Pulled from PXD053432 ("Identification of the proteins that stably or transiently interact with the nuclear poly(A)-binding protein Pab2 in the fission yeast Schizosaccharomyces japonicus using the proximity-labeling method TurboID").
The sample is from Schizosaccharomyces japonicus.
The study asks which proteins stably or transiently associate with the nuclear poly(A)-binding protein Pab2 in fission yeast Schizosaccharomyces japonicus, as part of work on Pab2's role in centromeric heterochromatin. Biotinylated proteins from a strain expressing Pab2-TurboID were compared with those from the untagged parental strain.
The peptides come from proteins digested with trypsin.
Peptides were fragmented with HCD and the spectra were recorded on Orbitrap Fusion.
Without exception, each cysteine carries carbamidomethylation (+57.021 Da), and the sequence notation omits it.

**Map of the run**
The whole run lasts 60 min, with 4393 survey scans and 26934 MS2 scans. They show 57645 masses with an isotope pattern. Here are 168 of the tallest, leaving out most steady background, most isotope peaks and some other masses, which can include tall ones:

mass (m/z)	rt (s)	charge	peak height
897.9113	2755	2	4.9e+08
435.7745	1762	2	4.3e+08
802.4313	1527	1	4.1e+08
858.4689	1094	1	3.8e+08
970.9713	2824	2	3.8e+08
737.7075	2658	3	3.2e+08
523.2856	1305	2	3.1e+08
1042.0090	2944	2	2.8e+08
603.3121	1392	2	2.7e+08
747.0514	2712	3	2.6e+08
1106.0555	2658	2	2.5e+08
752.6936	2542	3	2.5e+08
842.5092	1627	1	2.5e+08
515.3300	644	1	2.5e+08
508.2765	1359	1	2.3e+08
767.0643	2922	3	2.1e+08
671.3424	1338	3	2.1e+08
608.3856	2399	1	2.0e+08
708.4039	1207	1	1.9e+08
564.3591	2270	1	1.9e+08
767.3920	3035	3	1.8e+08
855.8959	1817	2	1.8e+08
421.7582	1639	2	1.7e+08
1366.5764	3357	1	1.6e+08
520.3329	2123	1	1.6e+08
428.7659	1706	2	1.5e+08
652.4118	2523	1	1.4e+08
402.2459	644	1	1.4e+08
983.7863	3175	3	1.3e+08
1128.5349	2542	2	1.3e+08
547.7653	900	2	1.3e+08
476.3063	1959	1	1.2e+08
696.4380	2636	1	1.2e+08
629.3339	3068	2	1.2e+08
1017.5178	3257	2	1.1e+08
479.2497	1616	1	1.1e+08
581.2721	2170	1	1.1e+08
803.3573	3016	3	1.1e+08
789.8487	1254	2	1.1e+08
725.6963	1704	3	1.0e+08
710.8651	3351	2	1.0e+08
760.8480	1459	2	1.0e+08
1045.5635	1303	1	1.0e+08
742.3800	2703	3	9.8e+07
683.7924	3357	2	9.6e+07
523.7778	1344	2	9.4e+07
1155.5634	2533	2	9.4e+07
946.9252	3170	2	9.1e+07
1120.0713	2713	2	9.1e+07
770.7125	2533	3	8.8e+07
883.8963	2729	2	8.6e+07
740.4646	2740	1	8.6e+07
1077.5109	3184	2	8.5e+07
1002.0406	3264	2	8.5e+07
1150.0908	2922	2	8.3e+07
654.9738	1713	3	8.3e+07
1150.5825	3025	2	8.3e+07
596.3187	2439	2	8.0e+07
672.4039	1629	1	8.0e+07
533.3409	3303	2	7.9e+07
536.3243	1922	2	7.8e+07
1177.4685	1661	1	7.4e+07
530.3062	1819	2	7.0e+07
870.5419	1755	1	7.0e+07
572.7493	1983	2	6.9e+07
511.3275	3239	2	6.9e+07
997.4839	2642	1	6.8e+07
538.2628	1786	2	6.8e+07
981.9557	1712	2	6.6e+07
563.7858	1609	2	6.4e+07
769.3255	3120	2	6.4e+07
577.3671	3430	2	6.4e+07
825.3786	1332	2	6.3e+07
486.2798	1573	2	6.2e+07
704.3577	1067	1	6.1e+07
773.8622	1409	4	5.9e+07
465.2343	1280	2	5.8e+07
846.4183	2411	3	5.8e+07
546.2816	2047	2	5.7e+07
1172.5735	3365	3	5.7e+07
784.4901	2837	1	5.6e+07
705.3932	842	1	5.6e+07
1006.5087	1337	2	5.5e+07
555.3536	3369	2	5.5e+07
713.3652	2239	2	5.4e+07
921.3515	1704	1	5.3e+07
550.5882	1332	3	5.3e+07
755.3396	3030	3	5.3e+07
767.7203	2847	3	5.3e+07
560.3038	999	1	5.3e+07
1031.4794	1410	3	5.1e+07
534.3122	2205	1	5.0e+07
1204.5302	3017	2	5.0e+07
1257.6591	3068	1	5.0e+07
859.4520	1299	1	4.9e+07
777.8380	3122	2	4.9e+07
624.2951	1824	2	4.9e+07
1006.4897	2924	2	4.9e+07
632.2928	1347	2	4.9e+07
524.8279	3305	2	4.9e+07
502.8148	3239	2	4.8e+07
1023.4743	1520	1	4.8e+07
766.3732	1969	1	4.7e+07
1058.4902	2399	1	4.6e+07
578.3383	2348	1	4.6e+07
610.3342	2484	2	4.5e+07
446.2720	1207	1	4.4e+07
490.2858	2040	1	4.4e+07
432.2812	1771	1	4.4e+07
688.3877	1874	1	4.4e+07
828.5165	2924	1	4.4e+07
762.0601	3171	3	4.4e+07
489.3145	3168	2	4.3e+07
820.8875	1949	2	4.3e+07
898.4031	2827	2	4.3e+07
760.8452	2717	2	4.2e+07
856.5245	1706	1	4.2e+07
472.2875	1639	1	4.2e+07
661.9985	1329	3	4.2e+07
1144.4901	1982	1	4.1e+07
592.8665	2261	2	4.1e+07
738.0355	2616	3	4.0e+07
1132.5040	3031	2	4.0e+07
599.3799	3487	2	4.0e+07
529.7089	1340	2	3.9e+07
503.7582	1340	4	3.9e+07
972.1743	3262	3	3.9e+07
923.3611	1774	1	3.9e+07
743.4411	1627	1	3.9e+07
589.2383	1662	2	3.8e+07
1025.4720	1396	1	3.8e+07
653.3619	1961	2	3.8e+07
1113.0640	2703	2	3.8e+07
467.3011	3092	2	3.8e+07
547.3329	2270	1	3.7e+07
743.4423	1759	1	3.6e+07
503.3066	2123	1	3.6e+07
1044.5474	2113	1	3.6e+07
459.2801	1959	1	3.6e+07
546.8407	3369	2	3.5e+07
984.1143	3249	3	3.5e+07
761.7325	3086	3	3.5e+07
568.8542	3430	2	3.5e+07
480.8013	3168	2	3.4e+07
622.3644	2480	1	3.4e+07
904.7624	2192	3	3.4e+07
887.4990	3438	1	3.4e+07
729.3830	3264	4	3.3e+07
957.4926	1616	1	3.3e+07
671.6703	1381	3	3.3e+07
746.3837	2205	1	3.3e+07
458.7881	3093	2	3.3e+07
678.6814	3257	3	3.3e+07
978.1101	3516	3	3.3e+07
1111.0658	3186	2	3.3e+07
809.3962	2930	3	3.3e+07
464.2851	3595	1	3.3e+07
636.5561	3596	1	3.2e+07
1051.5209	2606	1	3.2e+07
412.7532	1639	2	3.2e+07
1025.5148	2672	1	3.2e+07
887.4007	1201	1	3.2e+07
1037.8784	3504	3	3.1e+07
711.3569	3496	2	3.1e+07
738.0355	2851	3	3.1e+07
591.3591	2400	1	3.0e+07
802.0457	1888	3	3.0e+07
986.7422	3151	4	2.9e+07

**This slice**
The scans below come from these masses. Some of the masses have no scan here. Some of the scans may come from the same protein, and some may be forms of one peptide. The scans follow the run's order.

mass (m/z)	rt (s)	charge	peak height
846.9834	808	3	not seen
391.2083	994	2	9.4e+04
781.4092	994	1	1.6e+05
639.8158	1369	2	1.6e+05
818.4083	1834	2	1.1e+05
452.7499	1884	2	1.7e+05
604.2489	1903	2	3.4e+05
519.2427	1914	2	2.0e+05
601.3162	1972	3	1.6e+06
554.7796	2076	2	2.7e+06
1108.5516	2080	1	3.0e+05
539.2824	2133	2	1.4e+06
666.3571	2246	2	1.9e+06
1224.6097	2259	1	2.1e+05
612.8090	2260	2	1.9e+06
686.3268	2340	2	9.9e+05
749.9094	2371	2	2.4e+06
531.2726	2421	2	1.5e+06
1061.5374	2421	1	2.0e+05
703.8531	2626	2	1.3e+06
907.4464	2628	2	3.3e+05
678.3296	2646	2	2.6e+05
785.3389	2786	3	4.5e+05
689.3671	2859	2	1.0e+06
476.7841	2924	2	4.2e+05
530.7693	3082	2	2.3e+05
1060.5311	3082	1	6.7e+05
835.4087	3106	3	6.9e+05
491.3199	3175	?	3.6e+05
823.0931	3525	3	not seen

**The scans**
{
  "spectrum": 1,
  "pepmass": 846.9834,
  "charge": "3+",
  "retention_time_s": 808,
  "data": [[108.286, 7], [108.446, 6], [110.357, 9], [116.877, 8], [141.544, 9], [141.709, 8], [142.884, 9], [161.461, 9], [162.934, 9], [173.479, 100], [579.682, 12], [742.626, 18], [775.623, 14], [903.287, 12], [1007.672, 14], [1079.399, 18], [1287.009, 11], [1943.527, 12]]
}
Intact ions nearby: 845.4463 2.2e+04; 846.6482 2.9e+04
Candidate: not identified

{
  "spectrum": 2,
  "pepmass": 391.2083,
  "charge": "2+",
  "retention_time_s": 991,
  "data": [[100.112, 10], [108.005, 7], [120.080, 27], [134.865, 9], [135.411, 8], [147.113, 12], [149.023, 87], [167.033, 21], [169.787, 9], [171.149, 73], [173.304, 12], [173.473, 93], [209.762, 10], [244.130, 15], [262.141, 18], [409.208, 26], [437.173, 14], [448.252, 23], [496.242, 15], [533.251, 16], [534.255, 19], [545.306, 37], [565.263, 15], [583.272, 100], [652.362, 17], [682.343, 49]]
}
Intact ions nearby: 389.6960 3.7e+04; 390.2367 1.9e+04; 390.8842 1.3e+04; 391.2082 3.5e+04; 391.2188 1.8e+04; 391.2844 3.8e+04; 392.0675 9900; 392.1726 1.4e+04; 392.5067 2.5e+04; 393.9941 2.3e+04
Candidate: VVSSFDK
Estimated probability: 0.99
Not ruled out: none close
From: Acyl carrier protein (SJAG_01238, B6K050)
Ion assignments:
immonium F: 120.08
y(1): 147.11
a(2): 171.15
y(2)-H2O: 244.13
y(2): 262.14
y(3): 409.21
y(4): 496.24
y(5)-H2O: 565.26
y(5): 583.27
y(6): 682.34

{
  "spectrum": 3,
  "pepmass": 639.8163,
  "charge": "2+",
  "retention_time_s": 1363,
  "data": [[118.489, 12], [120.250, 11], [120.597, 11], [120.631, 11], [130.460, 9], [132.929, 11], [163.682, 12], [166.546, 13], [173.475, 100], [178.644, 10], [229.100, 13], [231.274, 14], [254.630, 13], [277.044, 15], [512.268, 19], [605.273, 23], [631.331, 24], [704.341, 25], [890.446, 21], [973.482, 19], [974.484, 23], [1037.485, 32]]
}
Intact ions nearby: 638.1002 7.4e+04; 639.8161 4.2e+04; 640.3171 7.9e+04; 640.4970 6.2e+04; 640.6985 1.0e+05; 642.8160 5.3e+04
Candidate: LQM[+15.9949]SVVVEDDK
Estimated probability: 0.90
Not ruled out: none close
From: Translation elongation factor EF-1 beta subunit (tef5, B6K2M6)
Ion assignments:
y(5): 605.27
y(6): 704.34
y(8): 890.45
y(9)-CH4SO: 973.48
y(9)-CH4SO 13C: 974.48
y(9): 1037.49

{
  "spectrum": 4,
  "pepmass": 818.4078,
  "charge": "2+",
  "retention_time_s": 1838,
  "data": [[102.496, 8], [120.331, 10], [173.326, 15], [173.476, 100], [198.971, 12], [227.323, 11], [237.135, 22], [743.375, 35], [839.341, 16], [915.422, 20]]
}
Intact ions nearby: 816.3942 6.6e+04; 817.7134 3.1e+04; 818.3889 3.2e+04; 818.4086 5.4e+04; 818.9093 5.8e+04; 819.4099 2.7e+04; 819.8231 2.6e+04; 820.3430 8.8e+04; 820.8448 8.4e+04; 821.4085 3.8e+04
Candidate: HVNSVLAGDPDLQDR
Estimated probability: 0.60
Not ruled out: none close
From: Fimbrin (fim1, B6K3A4), if the peptide is right
Ion assignments:
b(2): 237.14
y(6): 743.38
y(8): 915.42

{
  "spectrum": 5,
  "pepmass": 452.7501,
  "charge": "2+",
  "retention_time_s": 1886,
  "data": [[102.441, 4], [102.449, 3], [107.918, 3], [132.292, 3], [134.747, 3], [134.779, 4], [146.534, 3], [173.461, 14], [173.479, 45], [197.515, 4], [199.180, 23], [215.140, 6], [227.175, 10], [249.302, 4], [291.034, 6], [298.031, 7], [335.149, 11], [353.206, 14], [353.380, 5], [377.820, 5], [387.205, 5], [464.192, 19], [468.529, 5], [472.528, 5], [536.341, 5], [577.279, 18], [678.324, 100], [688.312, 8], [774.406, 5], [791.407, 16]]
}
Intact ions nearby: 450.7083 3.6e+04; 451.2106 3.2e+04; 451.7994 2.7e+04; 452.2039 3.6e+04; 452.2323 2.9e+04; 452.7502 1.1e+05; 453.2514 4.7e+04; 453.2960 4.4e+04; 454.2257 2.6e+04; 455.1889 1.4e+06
Candidate: LLTLECR
Estimated probability: 0.99
Not ruled out: none close
From: DUF866 domain-containing protein (ess1, B6K074)
Ion assignments:
a(2): 199.18
int. LT: 215.14
b(2): 227.18
y(2): 335.15
y(6)-H2O^2: 387.21
y(3): 464.19
y(4): 577.28
y(5): 678.32
y(6): 791.41

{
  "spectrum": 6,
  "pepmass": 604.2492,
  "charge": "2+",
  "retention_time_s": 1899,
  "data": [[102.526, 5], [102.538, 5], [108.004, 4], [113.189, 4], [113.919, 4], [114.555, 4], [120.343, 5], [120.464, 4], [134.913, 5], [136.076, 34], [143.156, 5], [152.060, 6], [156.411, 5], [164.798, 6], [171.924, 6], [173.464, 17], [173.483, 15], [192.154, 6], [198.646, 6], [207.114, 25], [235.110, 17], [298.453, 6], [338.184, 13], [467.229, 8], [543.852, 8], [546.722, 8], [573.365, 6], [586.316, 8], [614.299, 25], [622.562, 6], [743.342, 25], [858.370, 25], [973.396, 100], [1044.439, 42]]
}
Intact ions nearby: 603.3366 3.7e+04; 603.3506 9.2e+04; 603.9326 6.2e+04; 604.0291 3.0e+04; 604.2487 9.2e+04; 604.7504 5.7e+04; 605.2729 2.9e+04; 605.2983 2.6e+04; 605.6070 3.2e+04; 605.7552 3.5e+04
Candidate: YADDEFEYR
Estimated probability: 0.99
Not ruled out: none close
From: Cyclin-dependent kinases regulatory subunit (suc1, B6JVM4)
Ion assignments:
immonium Y: 136.08
a(2): 207.11
b(2): 235.11
y(2): 338.18
y(3): 467.23
y(4): 614.30
y(5): 743.34
y(6): 858.37
y(7): 973.40
y(8): 1044.44

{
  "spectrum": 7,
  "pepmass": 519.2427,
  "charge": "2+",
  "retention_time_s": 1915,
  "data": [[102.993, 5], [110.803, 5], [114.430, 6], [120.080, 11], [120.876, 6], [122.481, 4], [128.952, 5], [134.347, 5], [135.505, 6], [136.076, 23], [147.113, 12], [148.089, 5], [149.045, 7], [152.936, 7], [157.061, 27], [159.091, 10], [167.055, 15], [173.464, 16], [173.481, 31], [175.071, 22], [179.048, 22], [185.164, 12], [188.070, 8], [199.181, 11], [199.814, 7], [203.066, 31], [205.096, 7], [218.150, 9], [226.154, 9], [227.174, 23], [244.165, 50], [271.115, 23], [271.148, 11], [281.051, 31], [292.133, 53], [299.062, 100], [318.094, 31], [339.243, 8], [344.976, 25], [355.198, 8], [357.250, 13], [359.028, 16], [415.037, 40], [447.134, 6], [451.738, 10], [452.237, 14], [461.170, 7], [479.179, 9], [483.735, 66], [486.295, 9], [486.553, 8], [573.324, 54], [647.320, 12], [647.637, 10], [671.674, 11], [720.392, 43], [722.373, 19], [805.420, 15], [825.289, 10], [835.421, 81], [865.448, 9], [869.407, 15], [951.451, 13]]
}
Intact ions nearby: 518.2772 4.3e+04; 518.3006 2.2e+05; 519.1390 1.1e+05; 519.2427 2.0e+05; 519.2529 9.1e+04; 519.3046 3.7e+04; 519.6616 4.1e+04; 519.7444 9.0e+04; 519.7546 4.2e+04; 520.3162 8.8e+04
Candidate: SDDFSELPK
Estimated probability: 0.99
Not ruled out: none close
From: Translocon gamma subunit Sss1 (sss1, B6JX32)
Ion assignments:
immonium F: 120.08
y(1): 147.11
a(2): 175.07
b(2): 203.07
y(2)-H2O: 226.15
y(2): 244.17
b(3): 318.09
y(3): 357.25
int. DFSE: 479.18
y(4): 486.30
y(5): 573.32
y(6): 720.39
y(7): 835.42

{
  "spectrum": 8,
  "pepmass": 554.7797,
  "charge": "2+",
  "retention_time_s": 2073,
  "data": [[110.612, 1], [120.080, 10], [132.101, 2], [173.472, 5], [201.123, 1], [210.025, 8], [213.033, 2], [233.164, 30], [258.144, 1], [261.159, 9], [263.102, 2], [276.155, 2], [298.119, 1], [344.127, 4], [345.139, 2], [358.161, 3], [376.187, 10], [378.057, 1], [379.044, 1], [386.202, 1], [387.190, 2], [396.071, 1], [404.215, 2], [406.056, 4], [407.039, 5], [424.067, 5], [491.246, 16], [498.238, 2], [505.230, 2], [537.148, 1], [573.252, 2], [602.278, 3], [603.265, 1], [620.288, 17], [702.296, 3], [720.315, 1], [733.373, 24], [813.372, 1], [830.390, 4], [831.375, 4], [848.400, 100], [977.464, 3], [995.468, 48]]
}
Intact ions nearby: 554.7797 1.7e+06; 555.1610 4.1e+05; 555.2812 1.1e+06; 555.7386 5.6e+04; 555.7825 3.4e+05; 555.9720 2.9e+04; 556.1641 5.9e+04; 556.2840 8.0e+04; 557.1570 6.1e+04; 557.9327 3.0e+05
Candidate: IFDLESQEK
Estimated probability: 0.99
Not ruled out: none close
From: RACK1 Cpc2 (cpc2, B6K8C2)
Ion assignments:
immonium F: 120.08
a(2): 233.16
y(2)-H2O: 258.14
b(2): 261.16
int. FD: 263.10
y(2): 276.16
int. ESQ: 345.14
int. DLE: 358.16
b(3): 376.19
y(3)-H2O: 386.20
y(3)-NH3: 387.19
y(3): 404.22
y(4): 491.25
y(8)^2: 498.24
int. FDLE: 505.23
y(5)-H2O: 602.28
y(5)-NH3: 603.27
y(5): 620.29
y(6): 733.37
y(7)-H2O: 830.39
y(7)-NH3: 831.38
y(7): 848.40
y(8)-H2O: 977.46
y(8): 995.47

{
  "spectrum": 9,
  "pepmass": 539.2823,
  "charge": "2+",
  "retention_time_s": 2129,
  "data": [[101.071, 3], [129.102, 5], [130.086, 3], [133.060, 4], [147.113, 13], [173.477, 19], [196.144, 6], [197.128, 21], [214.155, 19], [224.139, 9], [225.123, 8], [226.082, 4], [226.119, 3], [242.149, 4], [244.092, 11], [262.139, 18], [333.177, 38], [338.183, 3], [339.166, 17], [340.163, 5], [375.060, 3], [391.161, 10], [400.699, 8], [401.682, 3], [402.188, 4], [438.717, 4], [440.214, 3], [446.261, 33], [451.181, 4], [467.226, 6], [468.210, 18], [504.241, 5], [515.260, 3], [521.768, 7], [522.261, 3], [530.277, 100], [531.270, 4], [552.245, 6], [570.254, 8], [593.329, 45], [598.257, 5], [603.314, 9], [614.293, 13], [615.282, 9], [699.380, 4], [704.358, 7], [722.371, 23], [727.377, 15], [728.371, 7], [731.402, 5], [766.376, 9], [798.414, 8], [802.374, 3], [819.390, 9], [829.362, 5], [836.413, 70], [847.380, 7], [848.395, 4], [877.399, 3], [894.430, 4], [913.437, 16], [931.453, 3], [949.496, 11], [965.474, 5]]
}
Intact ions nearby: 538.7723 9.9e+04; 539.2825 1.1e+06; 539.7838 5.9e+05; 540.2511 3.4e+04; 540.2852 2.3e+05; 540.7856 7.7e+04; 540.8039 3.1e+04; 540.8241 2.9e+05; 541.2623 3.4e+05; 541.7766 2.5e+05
Candidate: QLNEFLADK
Estimated probability: 0.99
Not ruled out: none close
From: Translation elongation factor EF-1 beta subunit (tef5, B6K2M6)
Ion assignments:
a(1): 101.07
y(1)-H2O: 129.10
y(1)-NH3: 130.09
y(1): 147.11
a(2): 214.16
b(2)-H2O: 224.14
b(2)-NH3: 225.12
int. NE-H2O: 226.08
b(2): 242.15
int. NE: 244.09
y(2): 262.14
y(3): 333.18
b(3)-H2O: 338.18
b(3)-NH3: 339.17
int. NEF: 391.16
y(4): 446.26
b(4)-H2O: 467.23
b(4)-NH3: 468.21
int. LNEF: 504.24
precursor-H2O^2: 530.28
y(5): 593.33
b(5)-H2O: 614.29
b(5)-NH3: 615.28
y(6)-H2O: 704.36
y(6): 722.37
b(6)-H2O: 727.38
b(7)-H2O: 798.41
y(7)-NH3: 819.39
y(7): 836.41
b(8)-H2O: 913.44
b(8): 931.45
y(8): 949.50
Looks chimeric with: LAQYPDFPK, 2+, precursor 539.78. Ions: y(5) 603.31, y(6) 766.38, y(7) 894.43, y(8) 965.47

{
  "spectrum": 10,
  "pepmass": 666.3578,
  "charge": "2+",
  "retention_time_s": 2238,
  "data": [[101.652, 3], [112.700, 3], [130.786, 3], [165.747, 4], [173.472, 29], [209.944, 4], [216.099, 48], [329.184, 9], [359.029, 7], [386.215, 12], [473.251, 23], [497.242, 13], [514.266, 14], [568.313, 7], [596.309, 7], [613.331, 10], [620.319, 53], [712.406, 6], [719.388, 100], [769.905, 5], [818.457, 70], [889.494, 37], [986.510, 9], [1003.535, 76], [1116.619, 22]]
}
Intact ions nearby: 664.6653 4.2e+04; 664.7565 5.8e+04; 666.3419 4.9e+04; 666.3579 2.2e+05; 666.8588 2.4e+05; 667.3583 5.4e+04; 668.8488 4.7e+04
Candidate: TNINAVVFSPNR
Estimated probability: 0.99
Not ruled out: none close
From: RACK1 Cpc2 (cpc2, B6K8C2)
Ion assignments:
b(2): 216.10
b(3): 329.18
y(3): 386.22
y(4): 473.25
b(5)-NH3: 497.24
b(5): 514.27
b(6)-NH3: 596.31
b(6): 613.33
y(5): 620.32
b(7): 712.41
y(6): 719.39
y(7): 818.46
y(8): 889.49
y(9)-NH3: 986.51
y(9): 1003.54
y(10): 1116.62

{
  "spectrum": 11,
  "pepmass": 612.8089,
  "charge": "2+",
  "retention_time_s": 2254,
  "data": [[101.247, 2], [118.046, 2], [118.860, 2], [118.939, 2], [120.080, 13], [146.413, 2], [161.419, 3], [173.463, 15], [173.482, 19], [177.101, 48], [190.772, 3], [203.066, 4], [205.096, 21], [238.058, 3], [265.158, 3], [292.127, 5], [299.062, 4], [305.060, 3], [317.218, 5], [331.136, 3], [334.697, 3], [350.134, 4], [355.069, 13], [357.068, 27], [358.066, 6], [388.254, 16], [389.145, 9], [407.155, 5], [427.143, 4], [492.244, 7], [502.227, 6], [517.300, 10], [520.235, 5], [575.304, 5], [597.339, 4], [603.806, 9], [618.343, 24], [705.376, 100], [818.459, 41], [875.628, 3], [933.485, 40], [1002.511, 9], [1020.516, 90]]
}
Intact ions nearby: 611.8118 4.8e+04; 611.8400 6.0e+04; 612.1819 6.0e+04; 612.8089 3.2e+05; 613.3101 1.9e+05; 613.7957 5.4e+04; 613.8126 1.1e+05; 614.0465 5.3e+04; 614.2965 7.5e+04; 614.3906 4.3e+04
Candidate: GFSDLSTEAGLK
Estimated probability: 0.99
Not ruled out: none close
From: Translation elongation factor EF-1 beta subunit (tef5, B6K2M6)
Ion assignments:
immonium F: 120.08
a(2): 177.10
int. SD: 203.07
b(2): 205.10
b(3): 292.13
y(3): 317.22
int. FSD: 350.13
y(4): 388.25
b(4)-H2O: 389.15
b(4): 407.16
a(5): 492.24
b(5)-H2O: 502.23
y(5): 517.30
b(5): 520.24
precursor-H2O^2: 603.81
y(6): 618.34
y(7): 705.38
y(8): 818.46
y(9): 933.49
y(10)-H2O: 1002.51
y(10): 1020.52

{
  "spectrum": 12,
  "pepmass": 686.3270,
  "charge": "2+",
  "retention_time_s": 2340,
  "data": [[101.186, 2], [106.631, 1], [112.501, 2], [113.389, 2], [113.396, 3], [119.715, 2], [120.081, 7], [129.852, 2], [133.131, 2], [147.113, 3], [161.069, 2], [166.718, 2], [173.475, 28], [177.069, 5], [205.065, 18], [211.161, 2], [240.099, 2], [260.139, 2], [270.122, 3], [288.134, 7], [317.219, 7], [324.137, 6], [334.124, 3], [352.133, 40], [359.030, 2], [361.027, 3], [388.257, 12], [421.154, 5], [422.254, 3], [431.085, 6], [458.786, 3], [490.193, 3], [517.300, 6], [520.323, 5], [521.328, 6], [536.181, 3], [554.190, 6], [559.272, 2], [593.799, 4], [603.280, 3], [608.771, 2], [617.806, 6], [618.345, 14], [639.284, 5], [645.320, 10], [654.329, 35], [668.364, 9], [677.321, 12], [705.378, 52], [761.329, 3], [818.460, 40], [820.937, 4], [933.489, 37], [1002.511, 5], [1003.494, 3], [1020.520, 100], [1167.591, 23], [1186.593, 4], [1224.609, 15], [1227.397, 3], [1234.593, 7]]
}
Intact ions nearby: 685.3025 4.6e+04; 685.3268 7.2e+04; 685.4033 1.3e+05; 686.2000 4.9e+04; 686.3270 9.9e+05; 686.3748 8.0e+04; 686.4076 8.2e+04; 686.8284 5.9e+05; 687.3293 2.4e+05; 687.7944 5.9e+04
Compared with scan 11, the neutral mass is about 147.04 Da heavier. Shared peaks include scan 11's y(3), y(4), y(5), y(6), y(7), y(8), y(9) and y(10). Moved by the same mass: that scan's b(2) to 352.13 (b(3) here), b(4) to 554.19 (b(5) here).
Candidate: M[+15.9949]GFSDLSTEAGLK
Estimated probability: 0.99
Not ruled out: none close
From: Translation elongation factor EF-1 beta subunit (tef5, B6K2M6)
Ion assignments:
immonium F: 120.08
y(1): 147.11
a(2): 177.07
b(2): 205.07
b(3)-CH4SO: 288.13
y(3): 317.22
a(3): 324.14
b(3)-H2O: 334.12
b(3): 352.13
y(4): 388.26
b(4)-H2O: 421.15
b(5)-CH4SO: 490.19
y(5): 517.30
b(5)-H2O: 536.18
b(5): 554.19
b(6)-CH4SO: 603.28
y(6): 618.35
precursor-CH4SO^2: 654.33
precursor-H2O^2: 677.32
y(7): 705.38
y(8): 818.46
y(9): 933.49
y(10)-H2O: 1002.51
y(10)-NH3: 1003.49
y(10): 1020.52
y(11): 1167.59
y(12): 1224.61

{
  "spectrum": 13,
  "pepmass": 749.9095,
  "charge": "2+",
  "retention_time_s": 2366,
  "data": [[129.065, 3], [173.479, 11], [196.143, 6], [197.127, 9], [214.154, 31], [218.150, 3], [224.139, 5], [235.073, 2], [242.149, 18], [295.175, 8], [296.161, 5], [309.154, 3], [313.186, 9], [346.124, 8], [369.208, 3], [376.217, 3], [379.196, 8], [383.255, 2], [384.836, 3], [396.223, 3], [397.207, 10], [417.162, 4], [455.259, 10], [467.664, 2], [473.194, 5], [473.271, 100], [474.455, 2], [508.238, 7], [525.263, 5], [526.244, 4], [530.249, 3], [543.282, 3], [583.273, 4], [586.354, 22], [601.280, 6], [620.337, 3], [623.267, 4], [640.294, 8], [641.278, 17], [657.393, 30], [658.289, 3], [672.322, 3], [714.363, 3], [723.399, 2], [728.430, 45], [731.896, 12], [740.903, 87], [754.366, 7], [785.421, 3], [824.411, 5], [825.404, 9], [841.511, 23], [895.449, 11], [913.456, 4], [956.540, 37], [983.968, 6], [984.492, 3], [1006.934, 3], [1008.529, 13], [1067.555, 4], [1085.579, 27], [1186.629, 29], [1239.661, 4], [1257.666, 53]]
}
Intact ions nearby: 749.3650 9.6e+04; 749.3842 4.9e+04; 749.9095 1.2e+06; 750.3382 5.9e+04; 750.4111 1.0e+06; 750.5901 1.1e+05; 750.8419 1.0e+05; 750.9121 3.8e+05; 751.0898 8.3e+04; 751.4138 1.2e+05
Candidate: QIATEDLAALPGTAK
Estimated probability: 0.99
Not ruled out: none close
From: Translation elongation factor EF-1 beta subunit (tef5, B6K2M6)
Ion assignments:
a(2): 214.15
y(2): 218.15
b(2)-H2O: 224.14
b(2): 242.15
b(3)-H2O: 295.18
b(3)-NH3: 296.16
b(3): 313.19
int. TED: 346.12
y(4): 376.22
b(4)-H2O: 396.22
b(4)-NH3: 397.21
int. ATED: 417.16
y(5)-H2O: 455.26
y(5): 473.27
b(5)-H2O: 525.26
b(5)-NH3: 526.24
b(5): 543.28
y(6): 586.35
y(13)-H2O^2: 620.34
b(6)-H2O: 640.29
b(6)-NH3: 641.28
y(7): 657.39
y(8): 728.43
precursor-H2O^2: 740.90
b(7)-NH3: 754.37
b(8)-H2O: 824.41
b(8)-NH3: 825.40
y(9): 841.51
b(9)-H2O: 895.45
b(9): 913.46
y(10): 956.54
b(10)-H2O: 1008.53
y(11): 1085.58
y(12): 1186.63
y(13)-H2O: 1239.66
y(13): 1257.67

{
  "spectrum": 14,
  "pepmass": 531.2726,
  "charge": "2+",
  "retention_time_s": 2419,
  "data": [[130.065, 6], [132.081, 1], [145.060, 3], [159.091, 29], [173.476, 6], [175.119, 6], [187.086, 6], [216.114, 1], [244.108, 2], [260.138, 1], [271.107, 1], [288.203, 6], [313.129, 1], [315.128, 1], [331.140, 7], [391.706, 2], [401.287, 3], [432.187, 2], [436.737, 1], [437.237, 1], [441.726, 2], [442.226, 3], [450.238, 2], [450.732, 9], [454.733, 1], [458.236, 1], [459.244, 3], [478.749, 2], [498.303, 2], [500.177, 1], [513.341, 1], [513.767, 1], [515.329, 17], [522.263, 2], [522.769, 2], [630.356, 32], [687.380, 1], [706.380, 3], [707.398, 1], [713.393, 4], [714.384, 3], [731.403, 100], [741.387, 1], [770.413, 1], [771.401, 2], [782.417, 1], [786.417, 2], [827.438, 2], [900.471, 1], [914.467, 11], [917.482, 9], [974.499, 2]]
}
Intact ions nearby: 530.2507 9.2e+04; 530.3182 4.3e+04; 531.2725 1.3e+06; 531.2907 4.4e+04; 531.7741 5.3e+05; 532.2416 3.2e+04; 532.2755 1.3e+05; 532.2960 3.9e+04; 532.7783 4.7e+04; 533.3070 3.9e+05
Candidate: SGWTDNLIR
Estimated probability: 0.99
Not ruled out: none close
From: RACK1 Cpc2 (cpc2, B6K8C2)
Ion assignments:
b(2): 145.06
immonium W: 159.09
y(1): 175.12
int. GW-CO: 216.11
int. GW: 244.11
y(2): 288.20
b(3)-H2O: 313.13
b(3): 331.14
y(3): 401.29
b(4): 432.19
y(7)-H2O^2: 450.24
y(7)-NH3^2: 450.73
y(7)^2: 459.24
y(8)-H2O^2: 478.75
y(4)-NH3: 498.30
y(4): 515.33
precursor-H2O^2: 522.26
precursor-H2O^2 13C: 522.77
y(5): 630.36
y(6)-H2O: 713.39
y(6): 731.40
y(7): 917.48
y(8): 974.50

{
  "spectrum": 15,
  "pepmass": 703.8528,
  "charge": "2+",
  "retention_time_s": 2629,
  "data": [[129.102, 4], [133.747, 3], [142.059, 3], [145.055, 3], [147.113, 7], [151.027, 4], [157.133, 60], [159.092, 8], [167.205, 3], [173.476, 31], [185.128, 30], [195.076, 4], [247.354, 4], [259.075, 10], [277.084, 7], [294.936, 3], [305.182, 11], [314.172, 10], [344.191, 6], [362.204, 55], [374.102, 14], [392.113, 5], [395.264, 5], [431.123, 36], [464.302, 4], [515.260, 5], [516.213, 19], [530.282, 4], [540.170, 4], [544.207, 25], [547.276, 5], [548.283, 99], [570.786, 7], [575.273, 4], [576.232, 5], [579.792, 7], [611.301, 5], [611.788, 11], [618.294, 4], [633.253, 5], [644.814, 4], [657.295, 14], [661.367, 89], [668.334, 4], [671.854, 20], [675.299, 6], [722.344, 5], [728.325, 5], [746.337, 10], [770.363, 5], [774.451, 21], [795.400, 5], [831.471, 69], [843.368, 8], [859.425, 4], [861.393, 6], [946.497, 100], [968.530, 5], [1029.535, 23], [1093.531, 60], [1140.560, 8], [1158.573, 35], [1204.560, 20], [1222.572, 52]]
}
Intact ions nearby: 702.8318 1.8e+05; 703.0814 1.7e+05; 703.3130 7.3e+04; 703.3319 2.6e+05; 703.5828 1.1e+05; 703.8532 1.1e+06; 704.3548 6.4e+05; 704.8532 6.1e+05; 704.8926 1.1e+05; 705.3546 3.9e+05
Candidate: AIEM[+15.9949]DGLLWGSAK
Estimated probability: 0.99
Not ruled out: none close
From: Translation elongation factor EF-1 beta subunit (tef5, B6K2M6)
Ion assignments:
y(1)-H2O: 129.10
y(1): 147.11
a(2): 157.13
immonium W: 159.09
b(2): 185.13
int. EM[+15.9949]-H2O: 259.08
int. EM[+15.9949]: 277.08
y(3): 305.18
b(3): 314.17
y(4)-H2O: 344.19
y(4): 362.20
int. EM[+15.9949]D-H2O: 374.10
int. EM[+15.9949]D: 392.11
y(10)^2: 547.28
y(5): 548.28
b(5): 576.23
y(11)-CH4SO^2: 579.79
y(11)^2: 611.79
b(6): 633.25
y(6): 661.37
y(12)^2: 668.33
precursor-CH4SO^2: 671.85
b(7)-H2O: 728.33
b(7): 746.34
y(7): 774.45
y(8): 831.47
b(8): 859.43
y(9): 946.50
y(10)-CH4SO: 1029.54
y(10): 1093.53
y(11)-CH4SO: 1158.57
y(11)-H2O: 1204.56
y(11): 1222.57

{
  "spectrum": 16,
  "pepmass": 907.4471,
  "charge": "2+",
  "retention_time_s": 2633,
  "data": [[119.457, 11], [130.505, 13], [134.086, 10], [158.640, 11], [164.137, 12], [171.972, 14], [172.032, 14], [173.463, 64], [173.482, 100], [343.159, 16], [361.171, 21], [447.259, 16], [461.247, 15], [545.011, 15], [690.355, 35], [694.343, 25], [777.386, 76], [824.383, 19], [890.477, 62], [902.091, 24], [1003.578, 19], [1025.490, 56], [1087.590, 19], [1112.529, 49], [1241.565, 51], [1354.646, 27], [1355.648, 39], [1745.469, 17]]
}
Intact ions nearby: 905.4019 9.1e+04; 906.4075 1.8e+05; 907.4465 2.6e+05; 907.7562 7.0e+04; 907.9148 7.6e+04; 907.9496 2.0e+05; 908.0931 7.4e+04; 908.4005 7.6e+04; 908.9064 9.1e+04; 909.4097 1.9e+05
Candidate: TSTAVIESPFSPYTGEK
Estimated probability: 0.90
Not ruled out: none close
From: DUF866 domain-containing protein (ess1, B6K074)
Ion assignments:
b(4)-H2O: 343.16
b(4): 361.17
y(6): 694.34
y(9): 1025.49
y(10): 1112.53
y(11): 1241.57
y(12): 1354.65
y(12) 13C: 1355.65

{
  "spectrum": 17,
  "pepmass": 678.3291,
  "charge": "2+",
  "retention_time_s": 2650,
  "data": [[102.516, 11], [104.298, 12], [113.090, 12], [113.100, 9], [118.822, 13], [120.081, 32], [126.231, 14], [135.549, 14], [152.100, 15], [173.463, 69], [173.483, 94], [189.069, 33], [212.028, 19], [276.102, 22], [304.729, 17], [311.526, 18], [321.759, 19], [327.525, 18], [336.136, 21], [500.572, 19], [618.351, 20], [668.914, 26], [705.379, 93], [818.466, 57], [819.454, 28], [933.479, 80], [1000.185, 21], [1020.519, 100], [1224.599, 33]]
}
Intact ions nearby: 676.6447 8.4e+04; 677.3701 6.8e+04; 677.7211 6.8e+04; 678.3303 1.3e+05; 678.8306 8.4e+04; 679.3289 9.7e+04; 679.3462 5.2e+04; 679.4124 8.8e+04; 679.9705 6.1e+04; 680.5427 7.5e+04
Against scan 12, this peptide measures about 16.00 Da lighter. Shared peaks include scan 12's y(6), y(7), y(8), y(9), y(10) and y(12). Moved by the same mass: that scan's b(2) to 189.07, b(3) to 336.14.
Candidate: MGFSDLSTEAGLK
Estimated probability: 0.99
Not ruled out: none close
From: Translation elongation factor EF-1 beta subunit (tef5, B6K2M6)
Ion assignments:
immonium F: 120.08
b(2): 189.07
b(3): 336.14
y(6): 618.35
y(7): 705.38
y(8): 818.47
y(9): 933.48
y(10): 1020.52
y(12): 1224.60

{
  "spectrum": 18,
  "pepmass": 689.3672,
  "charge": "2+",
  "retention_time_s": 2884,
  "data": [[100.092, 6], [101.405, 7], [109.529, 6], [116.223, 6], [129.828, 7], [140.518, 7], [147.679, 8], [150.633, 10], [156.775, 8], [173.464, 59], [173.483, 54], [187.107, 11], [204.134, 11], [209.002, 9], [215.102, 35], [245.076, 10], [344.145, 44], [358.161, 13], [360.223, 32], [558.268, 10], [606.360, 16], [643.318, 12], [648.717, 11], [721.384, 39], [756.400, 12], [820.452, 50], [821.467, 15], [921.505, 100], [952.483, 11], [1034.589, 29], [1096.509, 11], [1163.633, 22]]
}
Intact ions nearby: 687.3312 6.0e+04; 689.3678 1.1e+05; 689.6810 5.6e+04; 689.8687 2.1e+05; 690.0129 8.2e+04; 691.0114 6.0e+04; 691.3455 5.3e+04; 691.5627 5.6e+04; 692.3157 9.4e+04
Candidate: VDELTVDFVGVGK
Estimated probability: 0.99
Not ruled out: none close
From: RACK1 Cpc2 (cpc2, B6K8C2)
Ion assignments:
a(2): 187.11
y(2): 204.13
b(2): 215.10
int. DE: 245.08
b(3): 344.15
int. DEL: 358.16
y(4): 360.22
b(5): 558.27
y(6): 606.36
y(7): 721.38
y(8): 820.45
y(9): 921.51
y(10): 1034.59
y(11): 1163.63

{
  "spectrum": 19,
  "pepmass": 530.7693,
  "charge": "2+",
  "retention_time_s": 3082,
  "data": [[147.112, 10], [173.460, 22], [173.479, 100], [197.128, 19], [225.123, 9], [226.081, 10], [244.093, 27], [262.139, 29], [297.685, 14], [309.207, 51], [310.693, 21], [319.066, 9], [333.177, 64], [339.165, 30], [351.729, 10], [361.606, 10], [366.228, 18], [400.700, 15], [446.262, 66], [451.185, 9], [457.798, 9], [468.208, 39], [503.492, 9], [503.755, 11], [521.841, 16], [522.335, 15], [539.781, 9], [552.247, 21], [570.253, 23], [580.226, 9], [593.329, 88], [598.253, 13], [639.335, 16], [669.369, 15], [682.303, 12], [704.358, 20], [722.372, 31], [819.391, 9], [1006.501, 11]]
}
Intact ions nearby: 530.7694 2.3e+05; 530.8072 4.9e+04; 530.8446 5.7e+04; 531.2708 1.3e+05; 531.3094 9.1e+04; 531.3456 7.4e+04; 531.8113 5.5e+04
Against scan 9, the neutral mass is about 17.03 Da lighter. The peaks in common include scan 9's y(1), y(2), y(3), y(4), y(5) and y(6). Moved by the same mass: that scan's b(2) to 225.12.
Candidate: [-17.0265]-QLNEFLADK
Estimated probability: 0.99
Not ruled out: none close
From: Translation elongation factor EF-1 beta subunit (tef5, B6K2M6)
Ion assignments:
y(1): 147.11
a(2): 197.13
b(2): 225.12
int. NE-H2O: 226.08
int. NE: 244.09
y(2): 262.14
y(3): 333.18
b(3): 339.17
y(4): 446.26
b(4)-NH3: 451.19
b(4): 468.21
y(5): 593.33
b(5)-NH3: 598.25
y(6)-H2O: 704.36
y(6): 722.37
y(7)-NH3: 819.39

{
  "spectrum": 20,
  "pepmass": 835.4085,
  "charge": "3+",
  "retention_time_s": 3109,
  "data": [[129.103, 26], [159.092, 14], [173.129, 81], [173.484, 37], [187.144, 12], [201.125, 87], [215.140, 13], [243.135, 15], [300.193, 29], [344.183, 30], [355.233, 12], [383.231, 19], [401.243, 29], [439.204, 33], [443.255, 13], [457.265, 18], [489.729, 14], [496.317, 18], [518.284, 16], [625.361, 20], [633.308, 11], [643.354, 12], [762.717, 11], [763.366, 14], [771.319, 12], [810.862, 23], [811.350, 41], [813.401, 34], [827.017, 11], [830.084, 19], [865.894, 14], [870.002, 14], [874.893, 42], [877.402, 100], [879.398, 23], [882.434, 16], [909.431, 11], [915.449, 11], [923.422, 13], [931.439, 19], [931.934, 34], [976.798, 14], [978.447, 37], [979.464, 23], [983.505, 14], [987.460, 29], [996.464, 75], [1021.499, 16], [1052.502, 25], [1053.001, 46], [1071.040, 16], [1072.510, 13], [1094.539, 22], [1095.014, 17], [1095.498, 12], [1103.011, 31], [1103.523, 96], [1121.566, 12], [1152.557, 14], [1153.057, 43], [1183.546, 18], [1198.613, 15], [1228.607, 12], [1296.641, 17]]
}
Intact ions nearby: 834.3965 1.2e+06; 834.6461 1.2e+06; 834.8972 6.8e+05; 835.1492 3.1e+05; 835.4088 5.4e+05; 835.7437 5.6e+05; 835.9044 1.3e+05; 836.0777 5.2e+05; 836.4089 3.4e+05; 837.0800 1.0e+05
Candidate: SLVTLEIKPWDDETPM[+15.9949]DELEK
Estimated probability: 0.90
Not ruled out: none close
From: Translation elongation factor EF-1 beta subunit (tef5, B6K2M6)
Ion assignments:
y(1)-H2O: 129.10
immonium W: 159.09
a(2): 173.13
int. TL-CO: 187.14
b(2): 201.13
int. TL: 215.14
int. LE: 243.14
b(3): 300.19
int. TLE: 344.18
b(4)-H2O: 383.23
b(4): 401.24
y(7)^2: 439.20
int. VTLE: 443.26
int. TLEI: 457.27
y(8)^2: 489.73
b(5)-H2O: 496.32
y(4): 518.28
b(6)-H2O: 625.36
y(5): 633.31
y(7)-CH4SO: 813.40
y(14)-H2O^2: 865.89
y(14)^2: 874.89
y(7): 877.40
y(15)^2: 931.44
y(15)^2 13C: 931.93
y(8): 978.45
y(17)^2: 1052.50
y(17)^2 13C: 1053.00
y(18)^2: 1103.01
y(19)^2: 1152.56

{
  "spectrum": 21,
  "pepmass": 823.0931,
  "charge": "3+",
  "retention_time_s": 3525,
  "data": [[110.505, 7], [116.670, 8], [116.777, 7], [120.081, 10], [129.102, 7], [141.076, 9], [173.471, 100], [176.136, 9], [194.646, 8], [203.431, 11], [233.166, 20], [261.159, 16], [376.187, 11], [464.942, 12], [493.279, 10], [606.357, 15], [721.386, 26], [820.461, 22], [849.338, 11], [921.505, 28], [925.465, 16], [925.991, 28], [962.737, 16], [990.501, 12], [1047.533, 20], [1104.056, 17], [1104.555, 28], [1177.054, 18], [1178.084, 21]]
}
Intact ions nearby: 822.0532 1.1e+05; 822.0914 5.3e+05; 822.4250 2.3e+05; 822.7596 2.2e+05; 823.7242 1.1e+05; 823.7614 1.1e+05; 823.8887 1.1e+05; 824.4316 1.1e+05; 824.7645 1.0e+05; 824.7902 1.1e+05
Against scan 18, the neutral mass is about 1089.54 Da heavier. Shared peaks include scan 18's y(6), y(7), y(8) and y(9).
Candidate: IFDLESQEKVDELTVDFVGVGK
Estimated probability: 0.90
Not ruled out: none close
From: RACK1 Cpc2 (cpc2, B6K8C2)
Ion assignments:
immonium F: 120.08
y(1)-H2O: 129.10
a(2): 233.17
b(2): 261.16
b(3): 376.19
y(6): 606.36
y(7): 721.39
y(8): 820.46
y(9): 921.51
y(17)^2: 925.47
y(20)^2: 1104.06
y(20)^2 13C: 1104.56

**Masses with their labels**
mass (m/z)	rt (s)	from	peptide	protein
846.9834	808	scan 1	no label	-
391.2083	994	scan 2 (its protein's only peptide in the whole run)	VVSSFDK	Acyl carrier protein (B6K050) (rests on one peptide)
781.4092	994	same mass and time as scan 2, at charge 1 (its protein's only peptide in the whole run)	VVSSFDK	Acyl carrier protein (B6K050) (rests on one peptide)
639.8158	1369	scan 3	LQM[+15.9949]SVVVEDDK	tef5
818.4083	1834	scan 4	HVNSVLAGDPDLQDR (uncertain)	fim1, if the peptide is right
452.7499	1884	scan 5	LLTLECR	ess1
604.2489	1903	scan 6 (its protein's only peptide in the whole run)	YADDEFEYR	suc1 (rests on one peptide)
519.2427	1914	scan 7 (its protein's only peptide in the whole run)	SDDFSELPK	sss1 (rests on one peptide)
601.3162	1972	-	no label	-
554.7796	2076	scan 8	IFDLESQEK	cpc2
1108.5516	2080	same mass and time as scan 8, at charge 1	IFDLESQEK	cpc2
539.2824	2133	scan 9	QLNEFLADK	tef5
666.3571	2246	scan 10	TNINAVVFSPNR	cpc2
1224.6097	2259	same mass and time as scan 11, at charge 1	GFSDLSTEAGLK	tef5
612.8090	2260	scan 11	GFSDLSTEAGLK	tef5
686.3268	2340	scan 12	M[+15.9949]GFSDLSTEAGLK	tef5
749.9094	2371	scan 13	QIATEDLAALPGTAK	tef5
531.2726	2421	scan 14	SGWTDNLIR	cpc2
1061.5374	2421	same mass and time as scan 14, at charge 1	SGWTDNLIR	cpc2
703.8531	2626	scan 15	AIEM[+15.9949]DGLLWGSAK	tef5
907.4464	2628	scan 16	TSTAVIESPFSPYTGEK	ess1
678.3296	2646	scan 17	MGFSDLSTEAGLK	tef5
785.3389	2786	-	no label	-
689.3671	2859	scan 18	VDELTVDFVGVGK	cpc2
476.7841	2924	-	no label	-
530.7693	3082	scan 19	[-17.0265]-QLNEFLADK	tef5
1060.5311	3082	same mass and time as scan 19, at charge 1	[-17.0265]-QLNEFLADK	tef5
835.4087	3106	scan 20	SLVTLEIKPWDDETPM[+15.9949]DELEK	tef5
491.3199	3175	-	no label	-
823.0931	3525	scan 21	IFDLESQEKVDELTVDFVGVGK	cpc2

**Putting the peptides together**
- Scans 3, 9, 11, 12, 13, 15, 17, 19 and 20: 7 peptides of Translation elongation factor EF-1 beta subunit (tef5, B6K2M6). These scans cover residues 1-22, 59-73, 131-151, 155-167 and 178-188 of its 216 residues.
- Scans 5 and 16: 2 peptides of DUF866 domain-containing protein (ess1, B6K074). These scans cover residues 74-90 and 95-101 of its 157 residues.
- Scans 8, 10, 14, 18 and 21: 5 peptides of RACK1 Cpc2 (cpc2, B6K8C2). These scans cover residues 234-245, 258-279 and 300-308 of its 314 residues.